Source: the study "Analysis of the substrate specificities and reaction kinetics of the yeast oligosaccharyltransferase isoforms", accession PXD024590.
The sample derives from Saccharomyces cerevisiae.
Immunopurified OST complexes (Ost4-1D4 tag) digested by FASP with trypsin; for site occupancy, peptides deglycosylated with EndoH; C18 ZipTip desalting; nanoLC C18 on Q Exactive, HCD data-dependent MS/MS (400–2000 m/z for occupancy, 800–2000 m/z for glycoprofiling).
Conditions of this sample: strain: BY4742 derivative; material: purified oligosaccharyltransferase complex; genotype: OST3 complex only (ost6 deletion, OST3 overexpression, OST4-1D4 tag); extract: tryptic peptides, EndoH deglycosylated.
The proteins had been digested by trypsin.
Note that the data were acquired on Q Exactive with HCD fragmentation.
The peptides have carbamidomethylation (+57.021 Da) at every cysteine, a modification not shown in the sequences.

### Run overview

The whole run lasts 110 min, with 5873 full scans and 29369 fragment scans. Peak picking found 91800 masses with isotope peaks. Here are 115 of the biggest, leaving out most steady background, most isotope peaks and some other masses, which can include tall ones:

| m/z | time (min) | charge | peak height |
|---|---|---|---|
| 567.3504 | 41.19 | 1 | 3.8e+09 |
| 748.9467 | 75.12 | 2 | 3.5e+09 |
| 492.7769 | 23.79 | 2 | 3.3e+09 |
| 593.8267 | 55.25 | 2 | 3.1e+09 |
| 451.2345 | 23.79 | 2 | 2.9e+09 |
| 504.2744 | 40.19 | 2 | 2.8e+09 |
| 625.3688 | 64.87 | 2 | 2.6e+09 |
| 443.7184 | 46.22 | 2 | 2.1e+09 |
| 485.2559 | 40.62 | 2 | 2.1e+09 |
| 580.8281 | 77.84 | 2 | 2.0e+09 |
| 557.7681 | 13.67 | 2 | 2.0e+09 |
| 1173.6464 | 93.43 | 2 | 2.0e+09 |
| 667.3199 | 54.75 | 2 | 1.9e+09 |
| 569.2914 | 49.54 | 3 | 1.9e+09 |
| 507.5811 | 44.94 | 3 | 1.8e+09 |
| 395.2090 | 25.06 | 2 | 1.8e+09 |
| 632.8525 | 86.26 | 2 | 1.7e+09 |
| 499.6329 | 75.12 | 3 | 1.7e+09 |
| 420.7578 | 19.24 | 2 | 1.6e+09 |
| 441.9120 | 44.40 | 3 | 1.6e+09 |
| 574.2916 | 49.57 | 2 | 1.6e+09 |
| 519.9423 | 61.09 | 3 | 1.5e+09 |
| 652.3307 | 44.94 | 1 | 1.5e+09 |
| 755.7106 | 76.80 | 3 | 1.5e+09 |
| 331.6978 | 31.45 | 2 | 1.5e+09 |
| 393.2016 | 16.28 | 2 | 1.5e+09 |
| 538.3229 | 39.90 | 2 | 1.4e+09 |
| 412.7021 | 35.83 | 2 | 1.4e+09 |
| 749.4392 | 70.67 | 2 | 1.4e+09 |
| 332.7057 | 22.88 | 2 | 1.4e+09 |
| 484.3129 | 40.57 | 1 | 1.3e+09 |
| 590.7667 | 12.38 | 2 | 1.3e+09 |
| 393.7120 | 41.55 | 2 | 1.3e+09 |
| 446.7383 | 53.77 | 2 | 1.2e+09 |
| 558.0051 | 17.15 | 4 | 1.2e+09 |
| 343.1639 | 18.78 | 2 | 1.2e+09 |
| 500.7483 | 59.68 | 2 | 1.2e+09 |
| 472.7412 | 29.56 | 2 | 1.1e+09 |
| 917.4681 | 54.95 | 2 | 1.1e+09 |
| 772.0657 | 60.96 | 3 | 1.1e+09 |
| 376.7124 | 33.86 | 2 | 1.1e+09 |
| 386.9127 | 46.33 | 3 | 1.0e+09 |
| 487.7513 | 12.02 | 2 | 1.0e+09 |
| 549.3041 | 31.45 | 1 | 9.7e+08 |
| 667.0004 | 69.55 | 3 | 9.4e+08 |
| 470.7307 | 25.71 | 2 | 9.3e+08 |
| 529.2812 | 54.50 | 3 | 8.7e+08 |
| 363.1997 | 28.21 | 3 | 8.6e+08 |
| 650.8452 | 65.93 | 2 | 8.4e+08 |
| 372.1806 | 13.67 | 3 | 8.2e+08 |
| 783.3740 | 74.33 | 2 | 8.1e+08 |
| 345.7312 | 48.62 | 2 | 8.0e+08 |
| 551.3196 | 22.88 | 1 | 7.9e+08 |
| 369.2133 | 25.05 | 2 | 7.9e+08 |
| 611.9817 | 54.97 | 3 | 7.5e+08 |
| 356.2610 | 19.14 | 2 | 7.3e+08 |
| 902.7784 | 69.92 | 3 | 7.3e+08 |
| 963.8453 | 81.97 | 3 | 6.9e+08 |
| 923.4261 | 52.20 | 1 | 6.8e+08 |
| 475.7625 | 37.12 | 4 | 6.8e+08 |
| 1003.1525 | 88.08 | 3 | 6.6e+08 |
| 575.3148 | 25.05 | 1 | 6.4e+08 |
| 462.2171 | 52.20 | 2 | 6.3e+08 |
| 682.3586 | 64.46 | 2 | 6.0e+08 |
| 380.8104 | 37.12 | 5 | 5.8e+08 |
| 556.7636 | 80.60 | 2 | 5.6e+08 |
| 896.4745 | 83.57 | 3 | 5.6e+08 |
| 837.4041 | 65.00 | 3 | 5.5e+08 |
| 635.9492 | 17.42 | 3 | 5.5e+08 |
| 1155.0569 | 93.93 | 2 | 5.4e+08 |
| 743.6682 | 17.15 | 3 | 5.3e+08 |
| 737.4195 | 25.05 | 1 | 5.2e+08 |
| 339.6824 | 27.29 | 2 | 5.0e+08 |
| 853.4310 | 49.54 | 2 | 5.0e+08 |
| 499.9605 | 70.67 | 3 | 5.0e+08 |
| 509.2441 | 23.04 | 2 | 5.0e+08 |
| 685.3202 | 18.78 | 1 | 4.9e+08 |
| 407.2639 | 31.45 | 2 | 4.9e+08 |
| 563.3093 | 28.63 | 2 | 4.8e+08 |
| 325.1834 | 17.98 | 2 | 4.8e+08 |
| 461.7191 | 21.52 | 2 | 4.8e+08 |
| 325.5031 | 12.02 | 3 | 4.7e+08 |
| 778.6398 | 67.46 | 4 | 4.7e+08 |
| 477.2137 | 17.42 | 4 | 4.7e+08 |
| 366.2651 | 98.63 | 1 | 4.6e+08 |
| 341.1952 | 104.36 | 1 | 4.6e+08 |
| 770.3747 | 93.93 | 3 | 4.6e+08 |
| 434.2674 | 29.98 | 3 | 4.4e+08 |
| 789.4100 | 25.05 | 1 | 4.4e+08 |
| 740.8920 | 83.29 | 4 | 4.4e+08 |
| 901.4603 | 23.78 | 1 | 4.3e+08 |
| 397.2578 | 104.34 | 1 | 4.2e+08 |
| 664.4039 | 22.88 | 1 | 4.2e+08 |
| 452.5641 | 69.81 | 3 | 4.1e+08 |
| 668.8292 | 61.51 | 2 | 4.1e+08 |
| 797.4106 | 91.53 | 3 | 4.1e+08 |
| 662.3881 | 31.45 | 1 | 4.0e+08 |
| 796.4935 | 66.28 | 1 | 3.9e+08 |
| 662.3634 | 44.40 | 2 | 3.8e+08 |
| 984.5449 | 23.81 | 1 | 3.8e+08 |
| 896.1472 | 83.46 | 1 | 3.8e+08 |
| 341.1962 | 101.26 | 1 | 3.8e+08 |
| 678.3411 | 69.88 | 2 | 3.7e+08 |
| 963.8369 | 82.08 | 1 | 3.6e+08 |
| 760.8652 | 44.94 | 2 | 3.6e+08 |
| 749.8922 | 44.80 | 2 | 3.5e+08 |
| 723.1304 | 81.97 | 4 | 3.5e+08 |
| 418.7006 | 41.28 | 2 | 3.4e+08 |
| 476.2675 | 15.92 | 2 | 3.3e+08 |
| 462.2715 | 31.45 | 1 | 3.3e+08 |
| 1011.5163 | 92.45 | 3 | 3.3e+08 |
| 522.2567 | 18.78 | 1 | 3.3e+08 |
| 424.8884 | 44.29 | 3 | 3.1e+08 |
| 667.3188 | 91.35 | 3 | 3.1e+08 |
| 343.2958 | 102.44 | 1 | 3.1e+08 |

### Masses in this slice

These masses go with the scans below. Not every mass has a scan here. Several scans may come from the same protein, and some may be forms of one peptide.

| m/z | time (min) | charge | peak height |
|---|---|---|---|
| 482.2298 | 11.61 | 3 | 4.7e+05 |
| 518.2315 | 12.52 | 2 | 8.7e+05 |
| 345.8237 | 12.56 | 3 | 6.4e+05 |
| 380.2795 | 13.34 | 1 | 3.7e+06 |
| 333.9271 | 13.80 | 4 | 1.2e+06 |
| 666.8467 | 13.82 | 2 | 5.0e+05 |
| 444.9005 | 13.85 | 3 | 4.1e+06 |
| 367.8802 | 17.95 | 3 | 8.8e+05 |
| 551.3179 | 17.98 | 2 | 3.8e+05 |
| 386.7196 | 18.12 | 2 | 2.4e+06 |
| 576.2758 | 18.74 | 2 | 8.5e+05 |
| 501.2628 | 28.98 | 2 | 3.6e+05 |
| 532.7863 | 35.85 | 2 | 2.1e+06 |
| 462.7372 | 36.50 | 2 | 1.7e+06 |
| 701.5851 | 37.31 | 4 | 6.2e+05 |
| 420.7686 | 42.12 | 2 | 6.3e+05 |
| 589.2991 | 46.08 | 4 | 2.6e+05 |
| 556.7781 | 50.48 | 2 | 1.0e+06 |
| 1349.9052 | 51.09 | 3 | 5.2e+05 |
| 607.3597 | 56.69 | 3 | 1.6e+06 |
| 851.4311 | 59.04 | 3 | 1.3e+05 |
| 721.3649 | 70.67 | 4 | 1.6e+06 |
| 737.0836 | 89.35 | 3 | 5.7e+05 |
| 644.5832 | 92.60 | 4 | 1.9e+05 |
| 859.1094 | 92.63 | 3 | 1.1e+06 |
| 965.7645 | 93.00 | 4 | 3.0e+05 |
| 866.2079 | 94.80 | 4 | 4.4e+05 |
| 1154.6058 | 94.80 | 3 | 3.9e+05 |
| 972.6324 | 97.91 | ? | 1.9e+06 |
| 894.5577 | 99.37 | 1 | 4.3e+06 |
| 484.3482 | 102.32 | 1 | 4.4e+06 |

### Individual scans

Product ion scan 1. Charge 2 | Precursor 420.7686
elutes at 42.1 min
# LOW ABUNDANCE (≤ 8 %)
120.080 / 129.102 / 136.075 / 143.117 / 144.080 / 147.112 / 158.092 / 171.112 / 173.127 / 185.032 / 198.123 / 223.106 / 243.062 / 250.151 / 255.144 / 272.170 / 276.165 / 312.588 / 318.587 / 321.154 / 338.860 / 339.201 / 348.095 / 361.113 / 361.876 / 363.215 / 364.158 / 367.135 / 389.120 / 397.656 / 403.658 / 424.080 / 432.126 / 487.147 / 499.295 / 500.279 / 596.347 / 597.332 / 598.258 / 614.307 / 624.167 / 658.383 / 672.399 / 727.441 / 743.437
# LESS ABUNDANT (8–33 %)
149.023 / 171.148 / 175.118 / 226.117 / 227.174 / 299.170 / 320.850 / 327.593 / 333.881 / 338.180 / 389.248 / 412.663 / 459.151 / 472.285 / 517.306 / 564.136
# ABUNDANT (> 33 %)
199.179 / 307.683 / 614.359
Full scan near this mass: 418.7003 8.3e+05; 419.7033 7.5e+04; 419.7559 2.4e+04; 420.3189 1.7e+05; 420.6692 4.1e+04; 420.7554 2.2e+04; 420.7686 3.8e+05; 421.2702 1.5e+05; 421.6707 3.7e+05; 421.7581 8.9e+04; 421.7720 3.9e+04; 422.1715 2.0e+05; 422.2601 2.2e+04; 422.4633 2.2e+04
Assigned peaks: 175.118 y_1 +R; 276.165 y_2 +T; 389.248 y_3 +L; 517.306 y_4 +Q; 614.359 y_5 +P; 307.683 y_5++; 727.441 y_6 +L; 227.174 b_2 +IL; 158.092 y_1-NH3; 499.295 y_4-H2O; 500.279 y_4-NH3; 250.151 y_4-H2O++; 596.347 y_5-H2O; 597.332 y_5-NH3; 299.170 y_5-NH3++; 199.179 a_2; 198.123 int(PQ-CO); 226.117 int(PQ); 339.201 int(LPQ)
Best hit: ILPQLTR - 99%
Protein: 3-keto-steroid reductase ERG27 (ERG27, Q12452)

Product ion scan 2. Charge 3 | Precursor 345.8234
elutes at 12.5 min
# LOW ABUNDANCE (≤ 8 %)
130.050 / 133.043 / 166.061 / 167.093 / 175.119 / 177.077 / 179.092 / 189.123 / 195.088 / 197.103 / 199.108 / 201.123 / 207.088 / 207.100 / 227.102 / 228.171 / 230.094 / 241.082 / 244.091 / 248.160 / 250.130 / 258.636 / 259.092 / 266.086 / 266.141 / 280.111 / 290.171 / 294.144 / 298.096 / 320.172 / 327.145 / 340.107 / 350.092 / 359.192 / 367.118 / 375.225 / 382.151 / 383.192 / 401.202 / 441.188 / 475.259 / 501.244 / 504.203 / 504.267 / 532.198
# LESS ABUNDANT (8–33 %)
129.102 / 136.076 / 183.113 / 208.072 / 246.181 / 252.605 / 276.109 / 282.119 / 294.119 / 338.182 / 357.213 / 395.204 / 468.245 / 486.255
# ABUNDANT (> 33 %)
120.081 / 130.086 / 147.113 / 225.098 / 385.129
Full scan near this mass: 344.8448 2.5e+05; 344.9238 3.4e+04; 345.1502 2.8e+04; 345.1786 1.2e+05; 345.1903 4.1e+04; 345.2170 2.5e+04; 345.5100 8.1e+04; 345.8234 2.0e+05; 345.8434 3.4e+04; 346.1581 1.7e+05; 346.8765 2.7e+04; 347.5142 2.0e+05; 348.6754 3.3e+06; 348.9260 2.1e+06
Assigned peaks: 147.113 y_1 +K; 246.181 y_2 +V; 375.225 y_3 +E; 504.267 y_4 +E; 225.098 b_2 +SH; 385.129 b_3 +C; 532.198 b_4 +F; 129.102 y_1-H2O; 130.086 y_1-NH3; 228.171 y_2-H2O; 357.213 y_3-H2O; 486.255 y_4-H2O; 207.088 b_2-H2O; 367.118 b_3-H2O; 197.103 a_2; 504.203 a_4; 241.082 int(EE-H2O); 259.092 int(EE); 298.096 int(HC); 120.081 Imm-F; 133.043 Imm-C(cam)
Best hit: SHCFEEVK - 99%
Protein: Alpha-1,3/1,6-mannosyltransferase ALG2 (ALG2, P43636)

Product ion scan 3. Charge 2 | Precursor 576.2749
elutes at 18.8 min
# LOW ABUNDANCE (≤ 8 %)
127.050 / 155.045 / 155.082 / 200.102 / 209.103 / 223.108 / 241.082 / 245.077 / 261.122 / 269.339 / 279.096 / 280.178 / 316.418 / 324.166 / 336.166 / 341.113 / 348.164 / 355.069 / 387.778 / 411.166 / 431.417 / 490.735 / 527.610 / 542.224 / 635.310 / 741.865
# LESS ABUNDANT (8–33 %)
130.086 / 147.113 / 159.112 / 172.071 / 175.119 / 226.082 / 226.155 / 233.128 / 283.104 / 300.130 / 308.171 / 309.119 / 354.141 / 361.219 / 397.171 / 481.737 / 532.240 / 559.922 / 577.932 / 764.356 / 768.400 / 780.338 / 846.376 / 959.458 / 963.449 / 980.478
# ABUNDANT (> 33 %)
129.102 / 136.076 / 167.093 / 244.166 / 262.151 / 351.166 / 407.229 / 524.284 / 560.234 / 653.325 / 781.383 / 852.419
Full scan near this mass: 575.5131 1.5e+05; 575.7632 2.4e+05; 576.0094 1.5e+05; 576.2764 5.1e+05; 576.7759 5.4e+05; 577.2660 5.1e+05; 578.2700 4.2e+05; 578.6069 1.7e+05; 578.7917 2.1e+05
Assigned peaks: 175.119 y_1 +R; 262.151 y_2 +S; 361.219 y_3 +V; 524.284 y_4 +Y; 653.325 y_5 +E; 781.383 y_6 +Q; 852.419 y_7 +A; 980.478 y_8 +Q; 172.071 b_2 +GN; 300.130 b_3 +Q; 635.310 y_5-H2O; 764.356 y_6-NH3; 963.449 y_8-NH3; 481.737 y_8-H2O++; 155.045 b_2-NH3; 283.104 b_3-NH3; 354.141 b_4-NH3; 200.102 int(QA); 136.076 Imm-Y
Best hit: GNQAQEYVSR - 99%
Protein: Nucleoporin NUP157 (NUP157, P40064)

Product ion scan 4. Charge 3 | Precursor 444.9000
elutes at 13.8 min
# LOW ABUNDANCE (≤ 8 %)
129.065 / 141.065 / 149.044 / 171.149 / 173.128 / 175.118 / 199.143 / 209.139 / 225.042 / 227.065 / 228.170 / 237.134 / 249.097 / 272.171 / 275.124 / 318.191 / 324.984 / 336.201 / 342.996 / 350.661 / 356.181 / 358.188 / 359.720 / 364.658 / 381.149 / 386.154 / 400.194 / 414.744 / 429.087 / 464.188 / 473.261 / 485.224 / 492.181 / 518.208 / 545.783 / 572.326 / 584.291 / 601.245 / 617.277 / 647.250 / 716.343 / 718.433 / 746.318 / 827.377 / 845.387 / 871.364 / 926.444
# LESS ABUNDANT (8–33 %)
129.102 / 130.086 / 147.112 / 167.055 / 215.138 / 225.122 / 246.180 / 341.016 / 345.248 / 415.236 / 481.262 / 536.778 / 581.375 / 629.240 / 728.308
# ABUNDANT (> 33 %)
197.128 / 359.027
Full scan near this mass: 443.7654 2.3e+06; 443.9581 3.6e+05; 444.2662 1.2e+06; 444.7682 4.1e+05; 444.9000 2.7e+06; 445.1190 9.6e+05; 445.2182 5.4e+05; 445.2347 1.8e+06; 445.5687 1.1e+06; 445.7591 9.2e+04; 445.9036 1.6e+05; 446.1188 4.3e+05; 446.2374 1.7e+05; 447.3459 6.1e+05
Assigned peaks: 147.112 y_1 +K; 246.180 y_2 +V; 345.248 y_3 +V; 173.128 y_3++; 581.375 y_5 +HV; 718.433 y_6 +H; 359.720 y_6++; 481.262 y_8++ +DQ; 545.783 y_9++ +E; 129.102 y_1-H2O; 130.086 y_1-NH3; 228.170 y_2-H2O; 415.236 y_7-NH3++; 536.778 y_9-H2O++; 225.122 b_2-H2O; 871.364 b_7-H2O; 215.138 a_2; 336.201 int(HVV); 381.149 int(DQH); 473.261 int(HHVV); 518.208 int(DQHH)
Best hit: ELEDQHHVVVK - 99%
Protein: Very-long-chain 3-oxoacyl-CoA reductase (IFA38, P38286) (or a close relative)

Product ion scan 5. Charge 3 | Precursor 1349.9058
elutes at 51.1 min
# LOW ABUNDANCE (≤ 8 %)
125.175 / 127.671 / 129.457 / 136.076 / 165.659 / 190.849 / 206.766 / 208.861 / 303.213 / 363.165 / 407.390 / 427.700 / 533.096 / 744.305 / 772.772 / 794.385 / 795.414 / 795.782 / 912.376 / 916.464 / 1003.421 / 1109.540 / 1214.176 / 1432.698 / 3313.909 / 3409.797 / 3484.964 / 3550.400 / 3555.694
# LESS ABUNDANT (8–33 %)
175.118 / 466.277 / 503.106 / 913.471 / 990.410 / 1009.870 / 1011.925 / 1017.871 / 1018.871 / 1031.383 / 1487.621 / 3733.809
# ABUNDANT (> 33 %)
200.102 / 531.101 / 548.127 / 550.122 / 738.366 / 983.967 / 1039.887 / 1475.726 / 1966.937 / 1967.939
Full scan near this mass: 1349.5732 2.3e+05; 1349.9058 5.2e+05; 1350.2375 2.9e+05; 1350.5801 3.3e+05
Assigned peaks: none made
Best hit: none found

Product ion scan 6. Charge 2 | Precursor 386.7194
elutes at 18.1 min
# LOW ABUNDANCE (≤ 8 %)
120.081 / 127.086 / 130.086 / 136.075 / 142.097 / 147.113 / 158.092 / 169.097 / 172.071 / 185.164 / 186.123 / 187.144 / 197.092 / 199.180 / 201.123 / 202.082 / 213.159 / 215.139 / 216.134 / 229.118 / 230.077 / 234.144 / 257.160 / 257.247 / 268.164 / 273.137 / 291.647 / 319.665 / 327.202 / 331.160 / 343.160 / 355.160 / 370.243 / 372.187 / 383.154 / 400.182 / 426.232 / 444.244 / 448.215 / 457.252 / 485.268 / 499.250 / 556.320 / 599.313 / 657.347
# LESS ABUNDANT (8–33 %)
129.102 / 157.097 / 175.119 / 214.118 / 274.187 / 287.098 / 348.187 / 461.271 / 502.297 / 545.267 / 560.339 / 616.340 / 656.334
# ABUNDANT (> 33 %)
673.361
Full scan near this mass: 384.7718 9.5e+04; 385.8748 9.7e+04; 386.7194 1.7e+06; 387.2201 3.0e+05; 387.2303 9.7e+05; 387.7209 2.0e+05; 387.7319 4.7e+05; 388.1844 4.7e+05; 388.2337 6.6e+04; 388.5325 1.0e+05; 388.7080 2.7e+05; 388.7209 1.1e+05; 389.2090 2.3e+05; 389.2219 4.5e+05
Assigned peaks: 175.119 y_1 +R; 274.187 y_2 +V; 502.297 y_4 +DI; 616.340 y_5 +N; 673.361 y_6 +G; 157.097 b_2 +VG; 499.250 b_5 +NDI; 158.092 y_1-NH3; 257.160 y_2-NH3; 370.243 y_3-NH3; 485.268 y_4-NH3; 599.313 y_5-NH3; 656.334 y_6-NH3; 129.102 a_2; 172.071 int(GN); 185.164 int(IV-CO); 201.123 int(DI-CO); 202.082 int(ND-CO); 213.159 int(IV); 229.118 int(DI); 230.077 int(ND); 287.098 int(GND); 343.160 int(NDI); 400.182 int(GNDI)
Best hit: VGNDIVR - 75%; else VGNDLVR - 20%
The I/L forms fit the peaks equally well.
Protein: Pleiotropic ABC efflux transporter of multiple drugs (PDR5, P33302) (or a close relative)

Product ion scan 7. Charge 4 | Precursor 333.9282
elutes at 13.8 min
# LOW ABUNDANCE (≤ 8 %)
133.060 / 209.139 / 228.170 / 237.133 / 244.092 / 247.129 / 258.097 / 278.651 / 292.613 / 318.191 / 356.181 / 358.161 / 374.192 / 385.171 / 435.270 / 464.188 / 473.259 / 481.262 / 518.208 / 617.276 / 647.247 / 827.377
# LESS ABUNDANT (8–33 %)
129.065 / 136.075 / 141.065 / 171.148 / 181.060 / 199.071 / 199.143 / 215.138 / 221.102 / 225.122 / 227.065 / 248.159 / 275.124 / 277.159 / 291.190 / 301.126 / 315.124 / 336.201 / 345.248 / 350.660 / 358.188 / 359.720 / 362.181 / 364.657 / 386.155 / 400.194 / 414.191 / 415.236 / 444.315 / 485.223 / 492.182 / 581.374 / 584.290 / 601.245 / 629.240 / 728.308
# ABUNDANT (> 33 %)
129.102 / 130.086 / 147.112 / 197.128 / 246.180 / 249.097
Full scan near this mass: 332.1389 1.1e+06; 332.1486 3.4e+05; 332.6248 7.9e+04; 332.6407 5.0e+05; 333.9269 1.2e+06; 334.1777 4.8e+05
Same neutral mass as scan 4, at another charge and at about the same time. The peaks in common include that scan's y_1, y_2, y_3, y_5, y_6++ and y_8++.
Assigned peaks: 147.112 y_1 +K; 246.180 y_2 +V; 345.248 y_3 +V; 444.315 y_4 +V; 581.374 y_5 +H; 291.190 y_5++; 359.720 y_6++ +H; 481.262 y_8++ +DQ; 129.102 y_1-H2O; 130.086 y_1-NH3; 228.170 y_2-H2O; 415.236 y_7-NH3++; 225.122 b_2-H2O; 215.138 a_2; 336.201 int(HVV); 358.161 int(LED); 374.192 int(HHV); 435.270 int(HVVV); 473.259 int(HHVV); 518.208 int(DQHH)
Best hit: ELEDQHHVVVK - 99%
Protein: Very-long-chain 3-oxoacyl-CoA reductase (IFA38, P38286) (or a close relative)

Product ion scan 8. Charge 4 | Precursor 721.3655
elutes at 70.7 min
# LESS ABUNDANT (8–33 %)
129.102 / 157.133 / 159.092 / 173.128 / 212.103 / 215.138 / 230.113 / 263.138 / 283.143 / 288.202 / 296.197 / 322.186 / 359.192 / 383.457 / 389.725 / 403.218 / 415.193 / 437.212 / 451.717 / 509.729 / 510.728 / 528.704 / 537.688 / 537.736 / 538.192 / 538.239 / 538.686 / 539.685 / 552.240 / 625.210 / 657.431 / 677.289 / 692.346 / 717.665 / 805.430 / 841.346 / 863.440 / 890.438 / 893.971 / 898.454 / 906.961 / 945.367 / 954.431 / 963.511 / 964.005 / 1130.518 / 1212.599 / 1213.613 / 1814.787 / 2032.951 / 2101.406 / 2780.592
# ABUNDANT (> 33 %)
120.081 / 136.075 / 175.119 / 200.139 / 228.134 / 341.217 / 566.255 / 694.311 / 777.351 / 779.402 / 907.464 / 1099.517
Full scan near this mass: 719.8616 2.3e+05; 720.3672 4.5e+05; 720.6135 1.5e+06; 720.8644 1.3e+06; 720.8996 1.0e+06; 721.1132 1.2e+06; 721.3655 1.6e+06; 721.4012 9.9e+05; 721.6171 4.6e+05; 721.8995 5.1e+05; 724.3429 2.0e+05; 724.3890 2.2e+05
Assigned peaks: 175.119 y_1 +R; 437.212 y_3 +FD; 566.255 y_4 +E; 694.311 y_5 +Q; 841.346 y_6 +M(+15.99); 954.431 y_7 +L; 692.346 b_7; 805.430 b_8 +I; 403.218 b_8++; 779.402 b_14++; 906.961 b_17++ +PSA; 963.511 b_18++ +I; 677.289 y_5-NH3; 777.351 y_6-CH4SO; 890.438 y_7-CH4SO; 898.454 b_17-NH3++; 157.133 a_2; 120.081 Imm-F; 907.464 b_17++ M+1; 964.005 b_18++ M+1
Best hit: LANHGQAILCTIHQPSAILM(+15.99)QEFDR picked at isotope +3 - 90%
Protein: Pleiotropic ABC efflux transporter of multiple drugs (PDR5, P33302)

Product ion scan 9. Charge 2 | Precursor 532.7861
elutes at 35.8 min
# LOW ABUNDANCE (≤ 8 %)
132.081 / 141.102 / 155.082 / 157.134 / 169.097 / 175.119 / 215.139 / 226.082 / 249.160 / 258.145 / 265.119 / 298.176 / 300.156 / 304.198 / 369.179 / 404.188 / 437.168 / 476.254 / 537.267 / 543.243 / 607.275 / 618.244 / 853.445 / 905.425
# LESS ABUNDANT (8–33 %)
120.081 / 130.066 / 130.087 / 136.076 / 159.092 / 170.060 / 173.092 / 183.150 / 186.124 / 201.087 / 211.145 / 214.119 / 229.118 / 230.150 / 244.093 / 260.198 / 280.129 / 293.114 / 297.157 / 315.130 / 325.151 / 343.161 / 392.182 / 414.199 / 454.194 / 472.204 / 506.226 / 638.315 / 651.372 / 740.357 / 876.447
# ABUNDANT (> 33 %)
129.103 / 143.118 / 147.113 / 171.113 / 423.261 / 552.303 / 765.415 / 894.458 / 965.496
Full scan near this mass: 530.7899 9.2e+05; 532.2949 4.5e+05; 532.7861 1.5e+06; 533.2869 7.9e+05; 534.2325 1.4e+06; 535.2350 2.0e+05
Assigned peaks: 147.113 y_1 +K; 260.198 y_2 +L; 423.261 y_3 +Y; 552.303 y_4 +E; 651.372 y_5 +V; 765.415 y_6 +N; 894.458 y_7 +E; 965.496 y_8 +A; 171.113 b_2 +VA; 300.156 b_3 +E; 414.199 b_4 +N; 129.103 y_1-H2O; 130.087 y_1-NH3; 876.447 y_7-H2O; 143.118 a_2; 173.092 int(AE-CO); 186.124 int(NV-CO); 201.087 int(AE); 214.119 int(NV); 226.082 int(EN-H2O); 229.118 int(VE); 244.093 int(EN); 265.119 int(EY-CO); 293.114 int(EY); 315.130 int(AEN); 325.151 int(ENV-H2O); 343.161 int(ENV); 392.182 int(VEY); 472.204 int(ENVE); 506.226 int(NVEY); 136.076 Imm-Y
Best hit: VAENVEYLK - 99%
Protein: Alpha-1,3/1,6-mannosyltransferase ALG2 (ALG2, P43636)

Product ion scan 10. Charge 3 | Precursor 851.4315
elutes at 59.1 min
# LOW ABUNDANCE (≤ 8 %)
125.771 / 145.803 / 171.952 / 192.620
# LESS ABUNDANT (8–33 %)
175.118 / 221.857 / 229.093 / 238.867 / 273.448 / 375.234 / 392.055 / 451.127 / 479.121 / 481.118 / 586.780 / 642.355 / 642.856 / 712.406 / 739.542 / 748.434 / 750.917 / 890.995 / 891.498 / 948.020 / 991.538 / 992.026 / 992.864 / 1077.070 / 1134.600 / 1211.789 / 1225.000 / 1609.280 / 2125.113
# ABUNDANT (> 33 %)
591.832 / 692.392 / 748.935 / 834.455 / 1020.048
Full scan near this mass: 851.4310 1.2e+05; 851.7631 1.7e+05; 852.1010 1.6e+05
Assigned peaks: 175.118 y_1 +R; 375.234 y_3 +VT; 591.832 y_10++; 642.355 y_11++ +T; 748.434 y_13++ +IV; 834.455 y_15++ +GD; 890.995 y_16++ +L; 948.020 y_17++ +N; 991.538 y_18++ +S; 1020.048 y_19++ +G; 1077.070 y_20++ +N; 229.093 b_2 +NN; 642.856 y_11++ M+1; 891.498 y_16++ M+1
Best hit: NNGNNGSNLGDIVTPTIQRPDVTR - 99%
Protein: Protein MUK1 (MUK1, Q02866)

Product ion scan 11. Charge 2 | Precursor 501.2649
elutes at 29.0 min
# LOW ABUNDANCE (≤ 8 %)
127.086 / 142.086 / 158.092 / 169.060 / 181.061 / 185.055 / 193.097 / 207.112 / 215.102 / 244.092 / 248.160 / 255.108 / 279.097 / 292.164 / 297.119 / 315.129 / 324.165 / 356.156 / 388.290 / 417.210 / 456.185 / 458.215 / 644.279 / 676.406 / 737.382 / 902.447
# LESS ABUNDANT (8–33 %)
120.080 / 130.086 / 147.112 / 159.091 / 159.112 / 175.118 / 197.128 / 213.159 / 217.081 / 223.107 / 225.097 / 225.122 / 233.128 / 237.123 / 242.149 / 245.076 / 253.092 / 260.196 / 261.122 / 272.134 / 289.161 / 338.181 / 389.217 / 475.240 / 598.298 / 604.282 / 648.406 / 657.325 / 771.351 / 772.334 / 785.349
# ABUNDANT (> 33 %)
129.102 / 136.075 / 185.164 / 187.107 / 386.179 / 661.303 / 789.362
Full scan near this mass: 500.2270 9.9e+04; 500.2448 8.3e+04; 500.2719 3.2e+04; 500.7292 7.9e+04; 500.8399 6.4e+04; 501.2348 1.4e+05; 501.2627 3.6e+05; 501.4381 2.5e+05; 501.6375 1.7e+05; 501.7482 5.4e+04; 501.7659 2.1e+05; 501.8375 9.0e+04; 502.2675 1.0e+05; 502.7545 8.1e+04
Assigned peaks: 175.118 y_1 +R; 289.161 y_2 +N; 475.240 y_3 +W; 604.282 y_4 +E; 661.303 y_5 +G; 789.362 y_6 +Q; 902.447 y_7 +I; 213.159 b_2 +VI; 158.092 y_1-NH3; 272.134 y_2-NH3; 458.215 y_3-NH3; 644.279 y_5-NH3; 771.351 y_6-H2O; 772.334 y_6-NH3; 386.179 y_6-H2O++; 185.164 a_2; 242.149 int(IQ); 297.119 int(QGE-H2O); 315.129 int(QGE); 159.091 Imm-W
Best hit: VIQGEWNR - 90%
Protein: Nucleoporin NUP157 (NUP157, P40064)

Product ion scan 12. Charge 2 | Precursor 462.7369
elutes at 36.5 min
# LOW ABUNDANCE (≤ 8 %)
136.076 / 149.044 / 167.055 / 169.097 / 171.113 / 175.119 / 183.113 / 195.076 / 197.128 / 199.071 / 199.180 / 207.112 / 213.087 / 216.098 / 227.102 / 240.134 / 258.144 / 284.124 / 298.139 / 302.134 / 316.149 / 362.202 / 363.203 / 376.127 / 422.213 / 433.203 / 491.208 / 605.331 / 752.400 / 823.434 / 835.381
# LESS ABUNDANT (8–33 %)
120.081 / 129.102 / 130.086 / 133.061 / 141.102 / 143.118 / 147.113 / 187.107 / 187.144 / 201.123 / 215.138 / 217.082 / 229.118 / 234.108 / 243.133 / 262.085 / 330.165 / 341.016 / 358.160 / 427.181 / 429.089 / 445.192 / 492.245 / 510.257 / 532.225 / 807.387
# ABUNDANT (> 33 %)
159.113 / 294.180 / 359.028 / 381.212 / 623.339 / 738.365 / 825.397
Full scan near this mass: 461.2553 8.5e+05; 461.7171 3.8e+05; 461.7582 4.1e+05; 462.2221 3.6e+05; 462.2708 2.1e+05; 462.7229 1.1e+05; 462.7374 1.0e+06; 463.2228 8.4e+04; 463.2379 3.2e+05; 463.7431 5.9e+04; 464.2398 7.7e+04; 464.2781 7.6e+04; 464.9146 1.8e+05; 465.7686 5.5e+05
Assigned peaks: 147.113 y_1 +K; 294.180 y_2 +F; 381.212 y_3 +S; 510.257 y_4 +E; 623.339 y_5 +L; 738.365 y_6 +D; 825.397 y_7 +S; 187.107 b_2 +VS; 302.134 b_3 +D; 129.102 y_1-H2O; 130.086 y_1-NH3; 363.203 y_3-H2O; 492.245 y_4-H2O; 605.331 y_5-H2O; 807.387 y_7-H2O; 169.097 b_2-H2O; 284.124 b_3-H2O; 159.113 a_2; 199.071 int(ES-H2O); 201.123 int(DL-CO); 215.138 int(LE-CO); 217.082 int(ES); 229.118 int(DL); 243.133 int(LE); 298.139 int(SDL-H2O); 316.149 int(SDL); 330.165 int(LES); 358.160 int(DLE); 445.192 int(SDLE); 120.081 Imm-F
Best hit: VSDLESFK - 99%
Protein: Alpha-1,3/1,6-mannosyltransferase ALG2 (ALG2, P43636)

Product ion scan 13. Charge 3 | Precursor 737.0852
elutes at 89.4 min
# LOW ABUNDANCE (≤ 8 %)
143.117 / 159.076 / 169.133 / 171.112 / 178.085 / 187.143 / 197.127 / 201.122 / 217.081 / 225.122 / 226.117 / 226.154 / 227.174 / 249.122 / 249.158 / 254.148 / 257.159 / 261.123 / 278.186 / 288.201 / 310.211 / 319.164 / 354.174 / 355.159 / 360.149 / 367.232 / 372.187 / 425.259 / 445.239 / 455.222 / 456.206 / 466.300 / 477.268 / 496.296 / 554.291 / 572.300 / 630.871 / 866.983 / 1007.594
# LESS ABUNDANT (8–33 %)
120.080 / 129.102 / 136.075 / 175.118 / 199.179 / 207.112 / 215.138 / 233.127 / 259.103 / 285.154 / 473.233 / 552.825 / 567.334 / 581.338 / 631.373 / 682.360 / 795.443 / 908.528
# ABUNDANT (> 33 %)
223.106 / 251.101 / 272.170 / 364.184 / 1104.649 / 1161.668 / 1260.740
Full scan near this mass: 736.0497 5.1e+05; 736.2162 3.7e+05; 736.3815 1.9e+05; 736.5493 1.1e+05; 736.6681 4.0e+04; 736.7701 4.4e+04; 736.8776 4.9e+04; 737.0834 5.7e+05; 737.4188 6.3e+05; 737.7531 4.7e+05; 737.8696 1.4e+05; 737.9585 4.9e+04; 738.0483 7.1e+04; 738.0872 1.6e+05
Assigned peaks: 175.118 y_1 +R; 288.201 y_2 +I; 425.259 y_3 +H; 496.296 y_4 +A; 567.334 y_5 +A; 682.360 y_6 +D; 795.443 y_7 +I; 908.528 y_8 +L; 1007.594 y_9 +V; 1104.649 y_10 +P; 552.825 y_10++; 1161.668 y_11 +G; 581.338 y_11++; 1260.740 y_12 +V; 630.871 y_12++; 866.983 y_17++; 251.101 b_2 +SY; 364.184 b_3 +L; 477.268 b_4 +I; 223.106 a_2; 143.117 int(GL-CO); 169.133 int(PV-CO); 171.112 int(GL); 187.143 int(IT-CO); 197.127 int(PV); 199.179 int(LI-CO); 215.138 int(IT); 227.174 int(LI); 254.148 int(VGP); 259.103 int(SNG); 285.154 int(NGL); 310.211 int(PVL); 360.149 int(TSNG); 367.232 int(LVGP); 372.187 int(SNGL); 136.075 Imm-Y; 631.373 y_12++ M+1
Best hit: SYLITSNGLVGPVLIDAAHIR - 99%
Protein: Nucleoporin NUP157 (NUP157, P40064)

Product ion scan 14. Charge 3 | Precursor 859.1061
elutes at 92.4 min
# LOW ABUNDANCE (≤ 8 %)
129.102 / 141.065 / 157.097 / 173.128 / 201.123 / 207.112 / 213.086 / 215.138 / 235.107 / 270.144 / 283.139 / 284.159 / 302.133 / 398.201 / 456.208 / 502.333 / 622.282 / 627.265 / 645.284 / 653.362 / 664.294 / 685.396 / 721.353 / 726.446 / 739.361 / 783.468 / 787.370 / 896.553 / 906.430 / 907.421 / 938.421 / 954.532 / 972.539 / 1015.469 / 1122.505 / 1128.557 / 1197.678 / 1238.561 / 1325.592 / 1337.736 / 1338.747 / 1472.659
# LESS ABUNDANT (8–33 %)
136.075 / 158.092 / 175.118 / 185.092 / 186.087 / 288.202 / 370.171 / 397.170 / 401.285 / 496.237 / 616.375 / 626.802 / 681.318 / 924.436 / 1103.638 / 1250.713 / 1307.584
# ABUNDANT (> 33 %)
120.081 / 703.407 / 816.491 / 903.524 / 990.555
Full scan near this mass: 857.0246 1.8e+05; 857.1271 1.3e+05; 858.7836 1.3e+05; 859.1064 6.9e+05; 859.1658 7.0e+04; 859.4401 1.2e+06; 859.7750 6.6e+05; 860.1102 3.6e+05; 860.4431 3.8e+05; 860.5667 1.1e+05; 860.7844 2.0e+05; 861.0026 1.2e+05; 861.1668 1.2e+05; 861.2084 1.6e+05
Assigned peaks: 175.118 y_1 +R; 288.202 y_2 +I; 401.285 y_3 +L; 502.333 y_4 +T; 616.375 y_5 +N; 703.407 y_6 +S; 816.491 y_7 +I; 903.524 y_8 +S; 990.555 y_9 +S; 1103.638 y_10 +L; 1250.713 y_11 +F; 1337.736 y_12 +S; 186.087 b_2 +NA; 283.139 b_3 +P; 370.171 b_4 +S; 681.318 b_7 +PDV; 924.436 b_10 +GSV; 1238.561 b_13 +GQE; 1325.592 b_14 +S; 1472.659 b_15 +F; 685.396 y_6-H2O; 972.539 y_9-H2O; 664.294 b_7-NH3; 906.430 b_10-H2O; 1307.584 b_14-H2O; 158.092 a_2; 129.102 int(VG-CO); 157.097 int(VG); 173.128 int(LS-CO); 185.092 int(PS); 201.123 int(LS); 207.112 int(SF-CO); 213.086 int(PD); 215.138 int(TL); 235.107 int(SF); 397.170 int(PSPD); 456.208 int(PDVGS); 496.237 int(PSPDV); 120.081 Imm-F; 1338.747 y_12 M+1
Best hit: NAPSPDVGSVGQESFLSSISNTLIR - 99%
Protein: Nucleoporin NUP157 (NUP157, P40064)

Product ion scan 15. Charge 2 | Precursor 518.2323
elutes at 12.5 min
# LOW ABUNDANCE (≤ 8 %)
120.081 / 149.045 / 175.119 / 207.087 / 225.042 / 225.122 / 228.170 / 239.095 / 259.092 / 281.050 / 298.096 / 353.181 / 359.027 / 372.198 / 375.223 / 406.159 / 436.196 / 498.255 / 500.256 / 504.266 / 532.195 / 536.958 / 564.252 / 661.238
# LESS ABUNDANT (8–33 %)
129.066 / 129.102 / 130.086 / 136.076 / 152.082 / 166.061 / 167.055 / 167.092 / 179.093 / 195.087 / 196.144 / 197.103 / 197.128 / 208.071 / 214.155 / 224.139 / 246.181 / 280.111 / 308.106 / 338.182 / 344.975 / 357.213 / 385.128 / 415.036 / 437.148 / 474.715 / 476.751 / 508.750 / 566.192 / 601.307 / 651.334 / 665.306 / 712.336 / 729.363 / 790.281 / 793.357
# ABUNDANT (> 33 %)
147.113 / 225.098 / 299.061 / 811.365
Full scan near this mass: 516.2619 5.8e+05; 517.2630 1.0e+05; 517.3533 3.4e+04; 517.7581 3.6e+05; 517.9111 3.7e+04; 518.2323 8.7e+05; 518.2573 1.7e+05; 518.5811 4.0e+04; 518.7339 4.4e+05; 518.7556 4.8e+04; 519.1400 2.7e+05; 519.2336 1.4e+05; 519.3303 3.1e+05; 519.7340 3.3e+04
Same neutral mass as scan 2, in a different charge state and at about the same time. Recurring here: scan 2's b_2, b_3, b_4, y_1, y_2, y_3 and y_4.
Assigned peaks: 147.113 y_1 +K; 246.181 y_2 +V; 375.223 y_3 +E; 504.266 y_4 +E; 651.334 y_5 +F; 811.365 y_6 +C; 474.715 y_7++ +H; 225.098 b_2 +SH; 385.128 b_3 +C; 532.195 b_4 +F; 661.238 b_5 +E; 790.281 b_6 +E; 129.102 y_1-H2O; 130.086 y_1-NH3; 228.170 y_2-H2O; 357.213 y_3-H2O; 793.357 y_6-H2O; 207.087 b_2-H2O; 197.103 a_2; 406.159 int(FEE); 437.148 int(CFE); 566.192 int(CFEE); 120.081 Imm-F
Best hit: SHCFEEVK - 99%
Protein: Alpha-1,3/1,6-mannosyltransferase ALG2 (ALG2, P43636)

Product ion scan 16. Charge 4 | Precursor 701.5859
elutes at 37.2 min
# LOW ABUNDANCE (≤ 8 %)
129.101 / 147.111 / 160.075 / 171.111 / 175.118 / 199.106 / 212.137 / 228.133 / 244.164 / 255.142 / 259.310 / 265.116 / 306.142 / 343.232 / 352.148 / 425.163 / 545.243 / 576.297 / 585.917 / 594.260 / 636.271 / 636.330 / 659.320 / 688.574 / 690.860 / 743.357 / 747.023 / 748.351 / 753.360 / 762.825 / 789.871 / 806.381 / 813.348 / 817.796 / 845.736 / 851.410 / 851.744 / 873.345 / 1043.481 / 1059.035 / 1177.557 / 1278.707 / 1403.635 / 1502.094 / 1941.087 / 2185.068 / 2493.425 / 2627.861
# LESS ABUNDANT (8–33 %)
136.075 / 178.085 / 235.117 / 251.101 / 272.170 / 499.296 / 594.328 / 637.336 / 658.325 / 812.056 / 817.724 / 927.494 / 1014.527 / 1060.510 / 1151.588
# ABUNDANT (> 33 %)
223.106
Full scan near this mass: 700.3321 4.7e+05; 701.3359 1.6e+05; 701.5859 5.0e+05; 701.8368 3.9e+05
Assigned peaks: 175.118 y_1 +R; 272.170 y_2 +P; 499.296 y_4 +NI; 927.494 y_8; 1014.527 y_9 +S; 1151.588 y_10 +H; 576.297 y_10++; 1060.510 y_19++; 1177.557 y_21++ +PH; 817.724 y_22+++ +P; 851.410 y_23+++ +T; 251.101 b_2 +SY; 352.148 b_3 +T; 255.142 y_2-NH3; 223.106 a_2; 171.111 int(TP-CO); 199.106 int(TP); 228.133 int(NL); 235.117 int(PH); 265.116 int(YT); 136.075 Imm-Y; 851.744 y_23+++ M+1
Best hit: SYTPPHPNNTSNNNLHSSNNLNIPR picked at isotope +1 - 75%; else anything else - 25%
Protein: Protein MUK1 (MUK1, Q02866), if the peptide is right

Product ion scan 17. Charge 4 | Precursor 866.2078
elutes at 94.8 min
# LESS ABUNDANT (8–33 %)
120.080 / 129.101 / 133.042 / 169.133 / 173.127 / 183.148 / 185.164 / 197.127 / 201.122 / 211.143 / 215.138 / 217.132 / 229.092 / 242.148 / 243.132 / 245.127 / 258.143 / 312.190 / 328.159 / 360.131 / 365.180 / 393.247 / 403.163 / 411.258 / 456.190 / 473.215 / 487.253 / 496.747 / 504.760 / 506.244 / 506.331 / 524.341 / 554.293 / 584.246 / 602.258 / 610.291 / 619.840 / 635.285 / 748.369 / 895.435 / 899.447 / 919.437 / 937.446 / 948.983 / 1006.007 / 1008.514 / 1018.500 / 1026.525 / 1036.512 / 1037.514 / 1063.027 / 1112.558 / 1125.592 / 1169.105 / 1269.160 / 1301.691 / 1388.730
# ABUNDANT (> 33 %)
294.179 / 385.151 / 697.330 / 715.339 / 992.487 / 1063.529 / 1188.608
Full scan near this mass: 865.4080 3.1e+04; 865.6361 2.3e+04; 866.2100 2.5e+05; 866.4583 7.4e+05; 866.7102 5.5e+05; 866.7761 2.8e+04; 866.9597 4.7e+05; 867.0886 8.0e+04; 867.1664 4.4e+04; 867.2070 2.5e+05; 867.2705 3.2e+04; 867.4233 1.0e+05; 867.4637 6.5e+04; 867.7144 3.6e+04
Assigned peaks: 506.244 y_4; 635.285 y_5 +E; 748.369 y_6 +L; 895.435 y_7 +F; 992.487 y_8 +P; 496.747 y_8++; 1188.608 y_10 +PV; 1301.691 y_11 +I; 1388.730 y_12 +S; 899.447 y_16++; 948.983 y_17++ +V; 1006.007 y_18++ +N; 1063.027 y_19++ +N; 1112.558 y_20++ +V; 1169.105 y_21++ +L; 1269.160 y_23++ +TV; 243.132 b_2 +EL; 403.163 b_3 +C; 602.258 b_5 +AQ; 715.339 b_6 +L; 1026.525 b_9 +PIT; 1125.592 b_10 +V; 129.101 y_1-H2O; 258.143 y_2-H2O; 385.151 b_3-H2O; 456.190 b_4-H2O; 584.246 b_5-H2O; 697.330 b_6-H2O; 1008.514 b_9-H2O; 215.138 a_2; 169.133 int(PV-CO); 173.127 int(TV-CO); 183.148 int(LP-CO); 197.127 int(PV); 201.122 int(TV); 211.143 int(LP); 217.132 int(PF-CO); 229.092 int(NN); 242.148 int(QL); 245.127 int(PF); 294.179 int(PVP); 312.190 int(PIT); 328.159 int(VNN); 360.131 int(CAQ); 411.258 int(PITV); 473.215 int(LCAQ); 487.253 int(PFLE); 524.341 int(PITVL); 120.080 Imm-F; 133.042 Imm-C(cam); 1063.529 y_19++ M+1
Best hit: ELCAQLPITVLVNNVGQSHSIPVPFLETEEK - 99%
Protein: Very-long-chain 3-oxoacyl-CoA reductase (IFA38, P38286) (or a close relative)

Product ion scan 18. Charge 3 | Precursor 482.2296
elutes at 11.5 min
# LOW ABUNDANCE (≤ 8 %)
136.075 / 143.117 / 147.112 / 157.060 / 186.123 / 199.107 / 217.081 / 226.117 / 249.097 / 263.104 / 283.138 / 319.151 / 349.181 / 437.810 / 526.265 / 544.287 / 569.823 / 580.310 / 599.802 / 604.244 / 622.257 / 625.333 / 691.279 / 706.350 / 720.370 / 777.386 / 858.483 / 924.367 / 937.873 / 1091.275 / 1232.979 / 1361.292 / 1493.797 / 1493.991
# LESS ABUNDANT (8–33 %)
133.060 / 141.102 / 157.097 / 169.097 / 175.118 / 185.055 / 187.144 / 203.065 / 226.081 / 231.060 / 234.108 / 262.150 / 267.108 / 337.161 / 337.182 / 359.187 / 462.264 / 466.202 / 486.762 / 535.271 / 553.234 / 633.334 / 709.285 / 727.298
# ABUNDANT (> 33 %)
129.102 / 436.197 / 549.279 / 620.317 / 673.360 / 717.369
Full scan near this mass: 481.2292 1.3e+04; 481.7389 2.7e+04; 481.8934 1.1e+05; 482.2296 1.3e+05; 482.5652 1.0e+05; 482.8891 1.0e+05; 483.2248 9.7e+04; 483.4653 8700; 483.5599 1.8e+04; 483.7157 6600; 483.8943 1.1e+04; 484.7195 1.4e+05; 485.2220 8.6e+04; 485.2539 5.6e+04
Assigned peaks: 175.118 y_1 +R; 262.150 y_2 +S; 349.181 y_3 +S; 462.264 y_4 +L; 673.360 y_6 +PN; 337.182 y_6++; 858.483 y_8 +GK; 486.762 y_9++ +N; 231.060 b_2 +DD; 535.271 y_10-NH3++; 203.065 a_2
Best hit: DDQNNGKPNLSSR - 99%
Protein: Nucleoporin NUP157 (NUP157, P40064)

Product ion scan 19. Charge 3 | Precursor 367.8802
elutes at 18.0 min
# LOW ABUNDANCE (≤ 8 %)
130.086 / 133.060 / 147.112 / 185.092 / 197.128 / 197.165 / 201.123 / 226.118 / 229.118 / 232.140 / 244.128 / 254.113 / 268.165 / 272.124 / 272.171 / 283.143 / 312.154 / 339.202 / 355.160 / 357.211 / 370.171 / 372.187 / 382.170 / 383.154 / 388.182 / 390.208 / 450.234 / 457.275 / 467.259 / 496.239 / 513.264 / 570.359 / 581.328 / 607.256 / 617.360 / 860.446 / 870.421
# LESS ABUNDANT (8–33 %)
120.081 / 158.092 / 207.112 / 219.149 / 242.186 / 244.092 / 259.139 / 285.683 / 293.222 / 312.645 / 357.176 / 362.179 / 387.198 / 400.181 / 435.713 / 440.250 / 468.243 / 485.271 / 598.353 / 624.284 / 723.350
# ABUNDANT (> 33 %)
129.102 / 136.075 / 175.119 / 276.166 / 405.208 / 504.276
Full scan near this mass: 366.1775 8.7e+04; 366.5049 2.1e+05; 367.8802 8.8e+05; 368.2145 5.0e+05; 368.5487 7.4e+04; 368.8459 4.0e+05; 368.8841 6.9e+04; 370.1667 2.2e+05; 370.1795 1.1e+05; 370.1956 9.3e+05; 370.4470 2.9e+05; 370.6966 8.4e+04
Assigned peaks: 175.119 y_1 +R; 276.166 y_2 +T; 405.208 y_3 +E; 504.276 y_4 +V; 617.360 y_5 +I; 860.446 y_7 +DQ; 242.186 b_2 +LK; 357.211 b_3 +D; 485.271 b_4 +Q; 598.353 b_5 +I; 158.092 y_1-NH3; 259.139 y_2-NH3; 387.198 y_3-H2O; 388.182 y_3-NH3; 244.128 y_4-NH3++; 339.202 b_3-H2O; 467.259 b_4-H2O; 468.243 b_4-NH3; 581.328 b_5-NH3; 457.275 a_4; 570.359 a_5; 201.123 int(VE-CO); 229.118 int(VE); 244.092 int(DQ); 357.176 int(DQI); 372.187 int(KDQ)
Best hit: LKDQIVETR - 98%
Protein: 3-keto-steroid reductase ERG27 (ERG27, Q12452)

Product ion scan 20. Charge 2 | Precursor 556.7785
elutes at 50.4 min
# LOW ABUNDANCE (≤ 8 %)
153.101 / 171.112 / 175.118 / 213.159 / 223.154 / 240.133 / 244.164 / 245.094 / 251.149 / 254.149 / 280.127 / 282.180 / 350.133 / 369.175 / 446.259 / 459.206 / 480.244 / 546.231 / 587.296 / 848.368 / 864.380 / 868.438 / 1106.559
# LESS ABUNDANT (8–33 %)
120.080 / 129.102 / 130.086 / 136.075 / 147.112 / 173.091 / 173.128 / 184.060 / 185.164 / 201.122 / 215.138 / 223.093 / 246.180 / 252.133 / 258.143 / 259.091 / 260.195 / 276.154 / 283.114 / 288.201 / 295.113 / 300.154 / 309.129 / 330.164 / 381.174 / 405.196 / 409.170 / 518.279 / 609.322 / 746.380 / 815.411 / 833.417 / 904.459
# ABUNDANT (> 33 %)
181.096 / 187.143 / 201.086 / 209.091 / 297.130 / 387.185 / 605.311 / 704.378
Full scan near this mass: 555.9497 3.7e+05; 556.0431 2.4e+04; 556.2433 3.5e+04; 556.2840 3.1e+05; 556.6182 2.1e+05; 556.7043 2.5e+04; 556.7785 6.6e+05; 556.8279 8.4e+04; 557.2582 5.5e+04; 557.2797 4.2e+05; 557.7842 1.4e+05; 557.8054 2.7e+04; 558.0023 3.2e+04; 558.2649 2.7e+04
Assigned peaks: 147.112 y_1 +K; 276.154 y_2 +E; 405.196 y_3 +E; 518.279 y_4 +I; 605.311 y_5 +S; 704.378 y_6 +V; 833.417 y_7 +E; 904.459 y_8 +A; 209.091 b_2 +(-17.03)-QP; 280.127 b_3 +A; 409.170 b_4 +E; 129.102 y_1-H2O; 130.086 y_1-NH3; 258.143 y_2-H2O; 387.185 y_3-H2O; 587.296 y_5-H2O; 815.411 y_7-H2O; 181.096 a_2; 252.133 a_3; 381.174 a_4; 173.091 int(AE-CO); 173.128 int(SI-CO); 201.086 int(AE); 201.122 int(SI); 259.091 int(EE); 300.154 int(AEV); 330.164 int(SIE); 459.206 int(SIEE)
Best hit: (-17.03)-QPAEVSIEEK - 99%
Protein: Pleiotropic ABC efflux transporter of multiple drugs (PDR5, P33302)

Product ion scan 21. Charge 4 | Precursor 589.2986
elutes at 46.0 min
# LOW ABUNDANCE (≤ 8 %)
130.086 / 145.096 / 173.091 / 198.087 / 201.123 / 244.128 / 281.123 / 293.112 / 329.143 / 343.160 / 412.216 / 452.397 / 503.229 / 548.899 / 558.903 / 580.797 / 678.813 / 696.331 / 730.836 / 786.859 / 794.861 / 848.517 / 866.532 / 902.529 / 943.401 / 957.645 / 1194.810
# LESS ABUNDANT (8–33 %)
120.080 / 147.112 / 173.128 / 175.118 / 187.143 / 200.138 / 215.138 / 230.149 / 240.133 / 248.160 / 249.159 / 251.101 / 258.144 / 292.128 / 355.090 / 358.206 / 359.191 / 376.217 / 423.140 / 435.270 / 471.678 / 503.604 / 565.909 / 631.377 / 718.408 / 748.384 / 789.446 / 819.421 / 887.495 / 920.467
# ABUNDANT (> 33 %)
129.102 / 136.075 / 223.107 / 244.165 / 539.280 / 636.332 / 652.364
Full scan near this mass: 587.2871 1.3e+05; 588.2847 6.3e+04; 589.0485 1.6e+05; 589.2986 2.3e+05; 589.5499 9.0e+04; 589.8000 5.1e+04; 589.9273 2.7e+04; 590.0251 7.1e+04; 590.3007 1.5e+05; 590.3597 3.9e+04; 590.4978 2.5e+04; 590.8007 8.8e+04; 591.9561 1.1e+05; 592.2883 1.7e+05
Assigned peaks: 147.112 y_1 +K; 248.160 y_2 +T; 376.217 y_3 +Q; 539.280 y_4 +Y; 652.364 y_5 +I; 258.144 b_3 +GSI; 359.191 b_4 +T; 794.861 b_15++; 129.102 y_1-H2O; 130.086 y_1-NH3; 358.206 y_3-H2O; 240.133 b_3-H2O; 412.216 b_5-H2O; 230.149 a_3; 244.128 int(TAA); 120.080 Imm-F; 136.075 Imm-Y
Best hit: GSITAAEDKHEFSQSIIYQTK picked at isotope +1 - 90%
Protein: Pleiotropic ABC efflux transporter of multiple drugs (PDR5, P33302)

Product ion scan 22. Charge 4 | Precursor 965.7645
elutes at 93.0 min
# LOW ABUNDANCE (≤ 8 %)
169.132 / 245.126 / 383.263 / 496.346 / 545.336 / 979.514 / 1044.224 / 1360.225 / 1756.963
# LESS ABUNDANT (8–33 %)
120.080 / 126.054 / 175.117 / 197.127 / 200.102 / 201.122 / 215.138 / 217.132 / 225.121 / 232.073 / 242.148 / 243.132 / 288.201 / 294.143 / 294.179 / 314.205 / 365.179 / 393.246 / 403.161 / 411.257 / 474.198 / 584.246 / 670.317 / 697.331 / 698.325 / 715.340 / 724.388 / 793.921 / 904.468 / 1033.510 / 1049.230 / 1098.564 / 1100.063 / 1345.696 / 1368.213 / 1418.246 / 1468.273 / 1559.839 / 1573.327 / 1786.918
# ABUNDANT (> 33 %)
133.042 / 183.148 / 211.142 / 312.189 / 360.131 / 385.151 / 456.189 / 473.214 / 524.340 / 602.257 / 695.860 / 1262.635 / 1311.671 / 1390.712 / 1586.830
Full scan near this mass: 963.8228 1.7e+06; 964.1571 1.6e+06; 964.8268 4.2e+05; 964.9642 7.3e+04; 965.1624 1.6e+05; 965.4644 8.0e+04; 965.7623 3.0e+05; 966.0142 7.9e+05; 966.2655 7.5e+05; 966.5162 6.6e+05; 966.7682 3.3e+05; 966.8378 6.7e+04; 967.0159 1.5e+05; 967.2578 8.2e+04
Compared with scan 17, this peptide measures about 398.23 Da heavier. The peaks in common include that scan's b_2, b_3, b_5 and b_6. Shifted by that mass, divided by the ion's charge: scan 17's y_4 to 904.468 (y_7 here), y_5 to 1033.510 (y_8 here), y_8 to 1390.712 (y_11 here), y_8++ to 695.860 (y_11++ here), y_10 to 1586.830 (y_13 here).
Assigned peaks: 175.117 y_1 +R; 288.201 y_2 +L; 545.336 y_4 +KE; 904.468 y_7 +TEE; 1033.510 y_8 +E; 1390.712 y_11 +PFL; 695.860 y_11++; 1586.830 y_13 +PV; 793.921 y_13++; 1098.564 y_19++; 1311.671 y_23++; 1368.213 y_24++ +L; 1468.273 y_26++ +TV; 1573.327 y_28++ +PI; 1049.230 y_28+++; 243.132 b_2 +EL; 403.161 b_3 +C; 474.198 b_4 +A; 602.257 b_5 +Q; 715.340 b_6 +L; 1786.918 b_32++; 225.121 b_2-H2O; 385.151 b_3-H2O; 456.189 b_4-H2O; 584.246 b_5-H2O; 697.331 b_6-H2O; 215.138 a_2; 169.132 int(PV-CO); 183.148 int(LP-CO); 197.127 int(PV); 200.102 int(AQ); 201.122 int(TV); 211.142 int(LP); 217.132 int(PF-CO); 232.073 int(CA); 242.148 int(QL); 245.126 int(PF); 294.179 int(PVP); 312.189 int(PIT); 314.205 int(ITV); 360.131 int(CAQ); 411.257 int(PITV); 473.214 int(LCAQ); 524.340 int(PITVL); 120.080 Imm-F; 133.042 Imm-C(cam)
Best hit: ELCAQLPITVLVNNVGQSHSIPVPFLETEEKELR - 90%
Protein: Very-long-chain 3-oxoacyl-CoA reductase (IFA38, P38286) (or a close relative)

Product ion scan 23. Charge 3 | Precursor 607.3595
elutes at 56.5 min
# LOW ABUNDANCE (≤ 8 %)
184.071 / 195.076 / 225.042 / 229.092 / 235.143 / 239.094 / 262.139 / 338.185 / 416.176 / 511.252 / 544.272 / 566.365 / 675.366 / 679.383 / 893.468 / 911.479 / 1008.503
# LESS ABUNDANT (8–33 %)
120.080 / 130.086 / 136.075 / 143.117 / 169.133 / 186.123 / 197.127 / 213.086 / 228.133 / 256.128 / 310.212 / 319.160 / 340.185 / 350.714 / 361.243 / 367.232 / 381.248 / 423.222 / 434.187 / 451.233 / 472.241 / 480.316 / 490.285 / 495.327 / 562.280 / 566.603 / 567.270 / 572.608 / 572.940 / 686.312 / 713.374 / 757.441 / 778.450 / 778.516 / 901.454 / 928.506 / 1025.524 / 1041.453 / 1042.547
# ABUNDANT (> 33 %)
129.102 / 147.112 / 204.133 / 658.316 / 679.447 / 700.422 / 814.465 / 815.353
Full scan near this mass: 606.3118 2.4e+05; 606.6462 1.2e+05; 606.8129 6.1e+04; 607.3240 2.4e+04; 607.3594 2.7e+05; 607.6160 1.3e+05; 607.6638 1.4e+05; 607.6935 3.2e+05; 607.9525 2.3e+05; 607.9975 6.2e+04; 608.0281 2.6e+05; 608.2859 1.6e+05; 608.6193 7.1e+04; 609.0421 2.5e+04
Assigned peaks: 147.112 y_1 +K; 361.243 y_3 +TI; 490.285 y_4 +E; 700.422 y_6 +PL; 350.714 y_6++; 757.441 y_7 +G; 814.465 y_8 +G; 928.506 y_9 +N; 1042.547 y_10 +N; 495.327 b_5; 679.447 b_7 +LA; 778.516 b_8 +V; 129.102 y_1-H2O; 130.086 y_1-NH3; 911.479 y_9-NH3; 1025.524 y_10-NH3; 381.248 b_8-NH3++; 143.117 a_2; 229.092 int(NGG); 310.212 int(PVL); 340.185 int(PLE); 480.316 int(PVLAV)
Best hit: LGKPVLAVNNGGPLETIK - 98%
Protein: Alpha-1,3/1,6-mannosyltransferase ALG2 (ALG2, P43636)

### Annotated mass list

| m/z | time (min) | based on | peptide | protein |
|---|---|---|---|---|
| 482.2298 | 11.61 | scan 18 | DDQNNGKPNLSSR | NUP157 |
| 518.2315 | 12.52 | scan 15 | SHCFEEVK | ALG2 |
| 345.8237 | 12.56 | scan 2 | SHCFEEVK | ALG2 |
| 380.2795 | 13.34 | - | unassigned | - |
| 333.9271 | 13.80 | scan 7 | ELEDQHHVVVK | IFA38 (or a close relative) |
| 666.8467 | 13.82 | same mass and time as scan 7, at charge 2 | ELEDQHHVVVK | IFA38 (or a close relative) |
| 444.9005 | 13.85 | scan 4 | ELEDQHHVVVK | IFA38 (or a close relative) |
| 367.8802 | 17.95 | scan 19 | LKDQIVETR | ERG27 |
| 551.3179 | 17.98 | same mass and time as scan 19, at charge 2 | LKDQIVETR | ERG27 |
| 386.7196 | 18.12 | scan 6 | VGNDIVR (I or L uncertain) | PDR5 (or a close relative) |
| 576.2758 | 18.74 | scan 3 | GNQAQEYVSR | NUP157 |
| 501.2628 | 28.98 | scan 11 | VIQGEWNR | NUP157 |
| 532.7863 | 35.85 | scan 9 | VAENVEYLK | ALG2 |
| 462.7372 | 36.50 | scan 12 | VSDLESFK | ALG2 |
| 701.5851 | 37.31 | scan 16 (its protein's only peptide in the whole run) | SYTPPHPNNTSNNNLHSSNNLNIPR picked at isotope +1 (uncertain) | MUK1, if the peptide is right (rests on one peptide) |
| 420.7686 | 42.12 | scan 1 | ILPQLTR | ERG27 |
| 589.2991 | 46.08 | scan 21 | GSITAAEDKHEFSQSIIYQTK picked at isotope +1 | PDR5 |
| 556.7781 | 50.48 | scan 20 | (-17.03)-QPAEVSIEEK | PDR5 |
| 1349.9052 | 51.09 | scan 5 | unassigned | - |
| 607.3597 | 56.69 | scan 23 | LGKPVLAVNNGGPLETIK | ALG2 |
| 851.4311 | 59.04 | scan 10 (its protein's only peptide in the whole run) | NNGNNGSNLGDIVTPTIQRPDVTR | MUK1 (rests on one peptide) |
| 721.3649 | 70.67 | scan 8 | LANHGQAILCTIHQPSAILM(+15.99)QEFDR picked at isotope +3 | PDR5 |
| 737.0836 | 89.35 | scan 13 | SYLITSNGLVGPVLIDAAHIR | NUP157 |
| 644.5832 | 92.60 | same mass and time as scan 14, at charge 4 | NAPSPDVGSVGQESFLSSISNTLIR | NUP157 |
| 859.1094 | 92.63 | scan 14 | NAPSPDVGSVGQESFLSSISNTLIR | NUP157 |
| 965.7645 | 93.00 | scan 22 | ELCAQLPITVLVNNVGQSHSIPVPFLETEEKELR | IFA38 (or a close relative) |
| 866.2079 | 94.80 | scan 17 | ELCAQLPITVLVNNVGQSHSIPVPFLETEEK | IFA38 (or a close relative) |
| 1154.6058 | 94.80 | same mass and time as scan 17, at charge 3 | ELCAQLPITVLVNNVGQSHSIPVPFLETEEK | IFA38 (or a close relative) |
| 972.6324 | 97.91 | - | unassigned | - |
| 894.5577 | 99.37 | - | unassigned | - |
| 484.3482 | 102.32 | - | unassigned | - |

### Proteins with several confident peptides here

- Scans 1 and 19: 2 peptides of 3-keto-steroid reductase ERG27 (ERG27, Q12452). These scans cover residues 164-170 and 336-344 of its 347 residues.
- Scans 2, 9, 12, 15 and 23: 4 peptides of Alpha-1,3/1,6-mannosyltransferase ALG2 (ALG2, P43636). These scans cover residues 49-56, 262-270, 294-301 and 347-364 of its 503 residues.
- Scans 3, 11, 13, 14 and 18: 5 peptides of Nucleoporin NUP157 (NUP157, P40064). These scans cover residues 34-46, 365-385, 977-986, 1233-1240 and 1247-1271 of its 1391 residues.
- Scans 4, 7, 17 and 22: 3 peptides of Very-long-chain 3-oxoacyl-CoA reductase (IFA38, P38286). These scans cover residues 105-115 and 134-167 of its 347 residues. Each could also come from a close relative.
- Scans 6, 8, 20 and 21: 4 peptides of Pleiotropic ABC efflux transporter of multiple drugs (PDR5, P33302). These scans cover residues 301-307, 973-982, 1056-1080 and 1169-1189 of its 1511 residues. 1 of the peptides could also come from a close relative.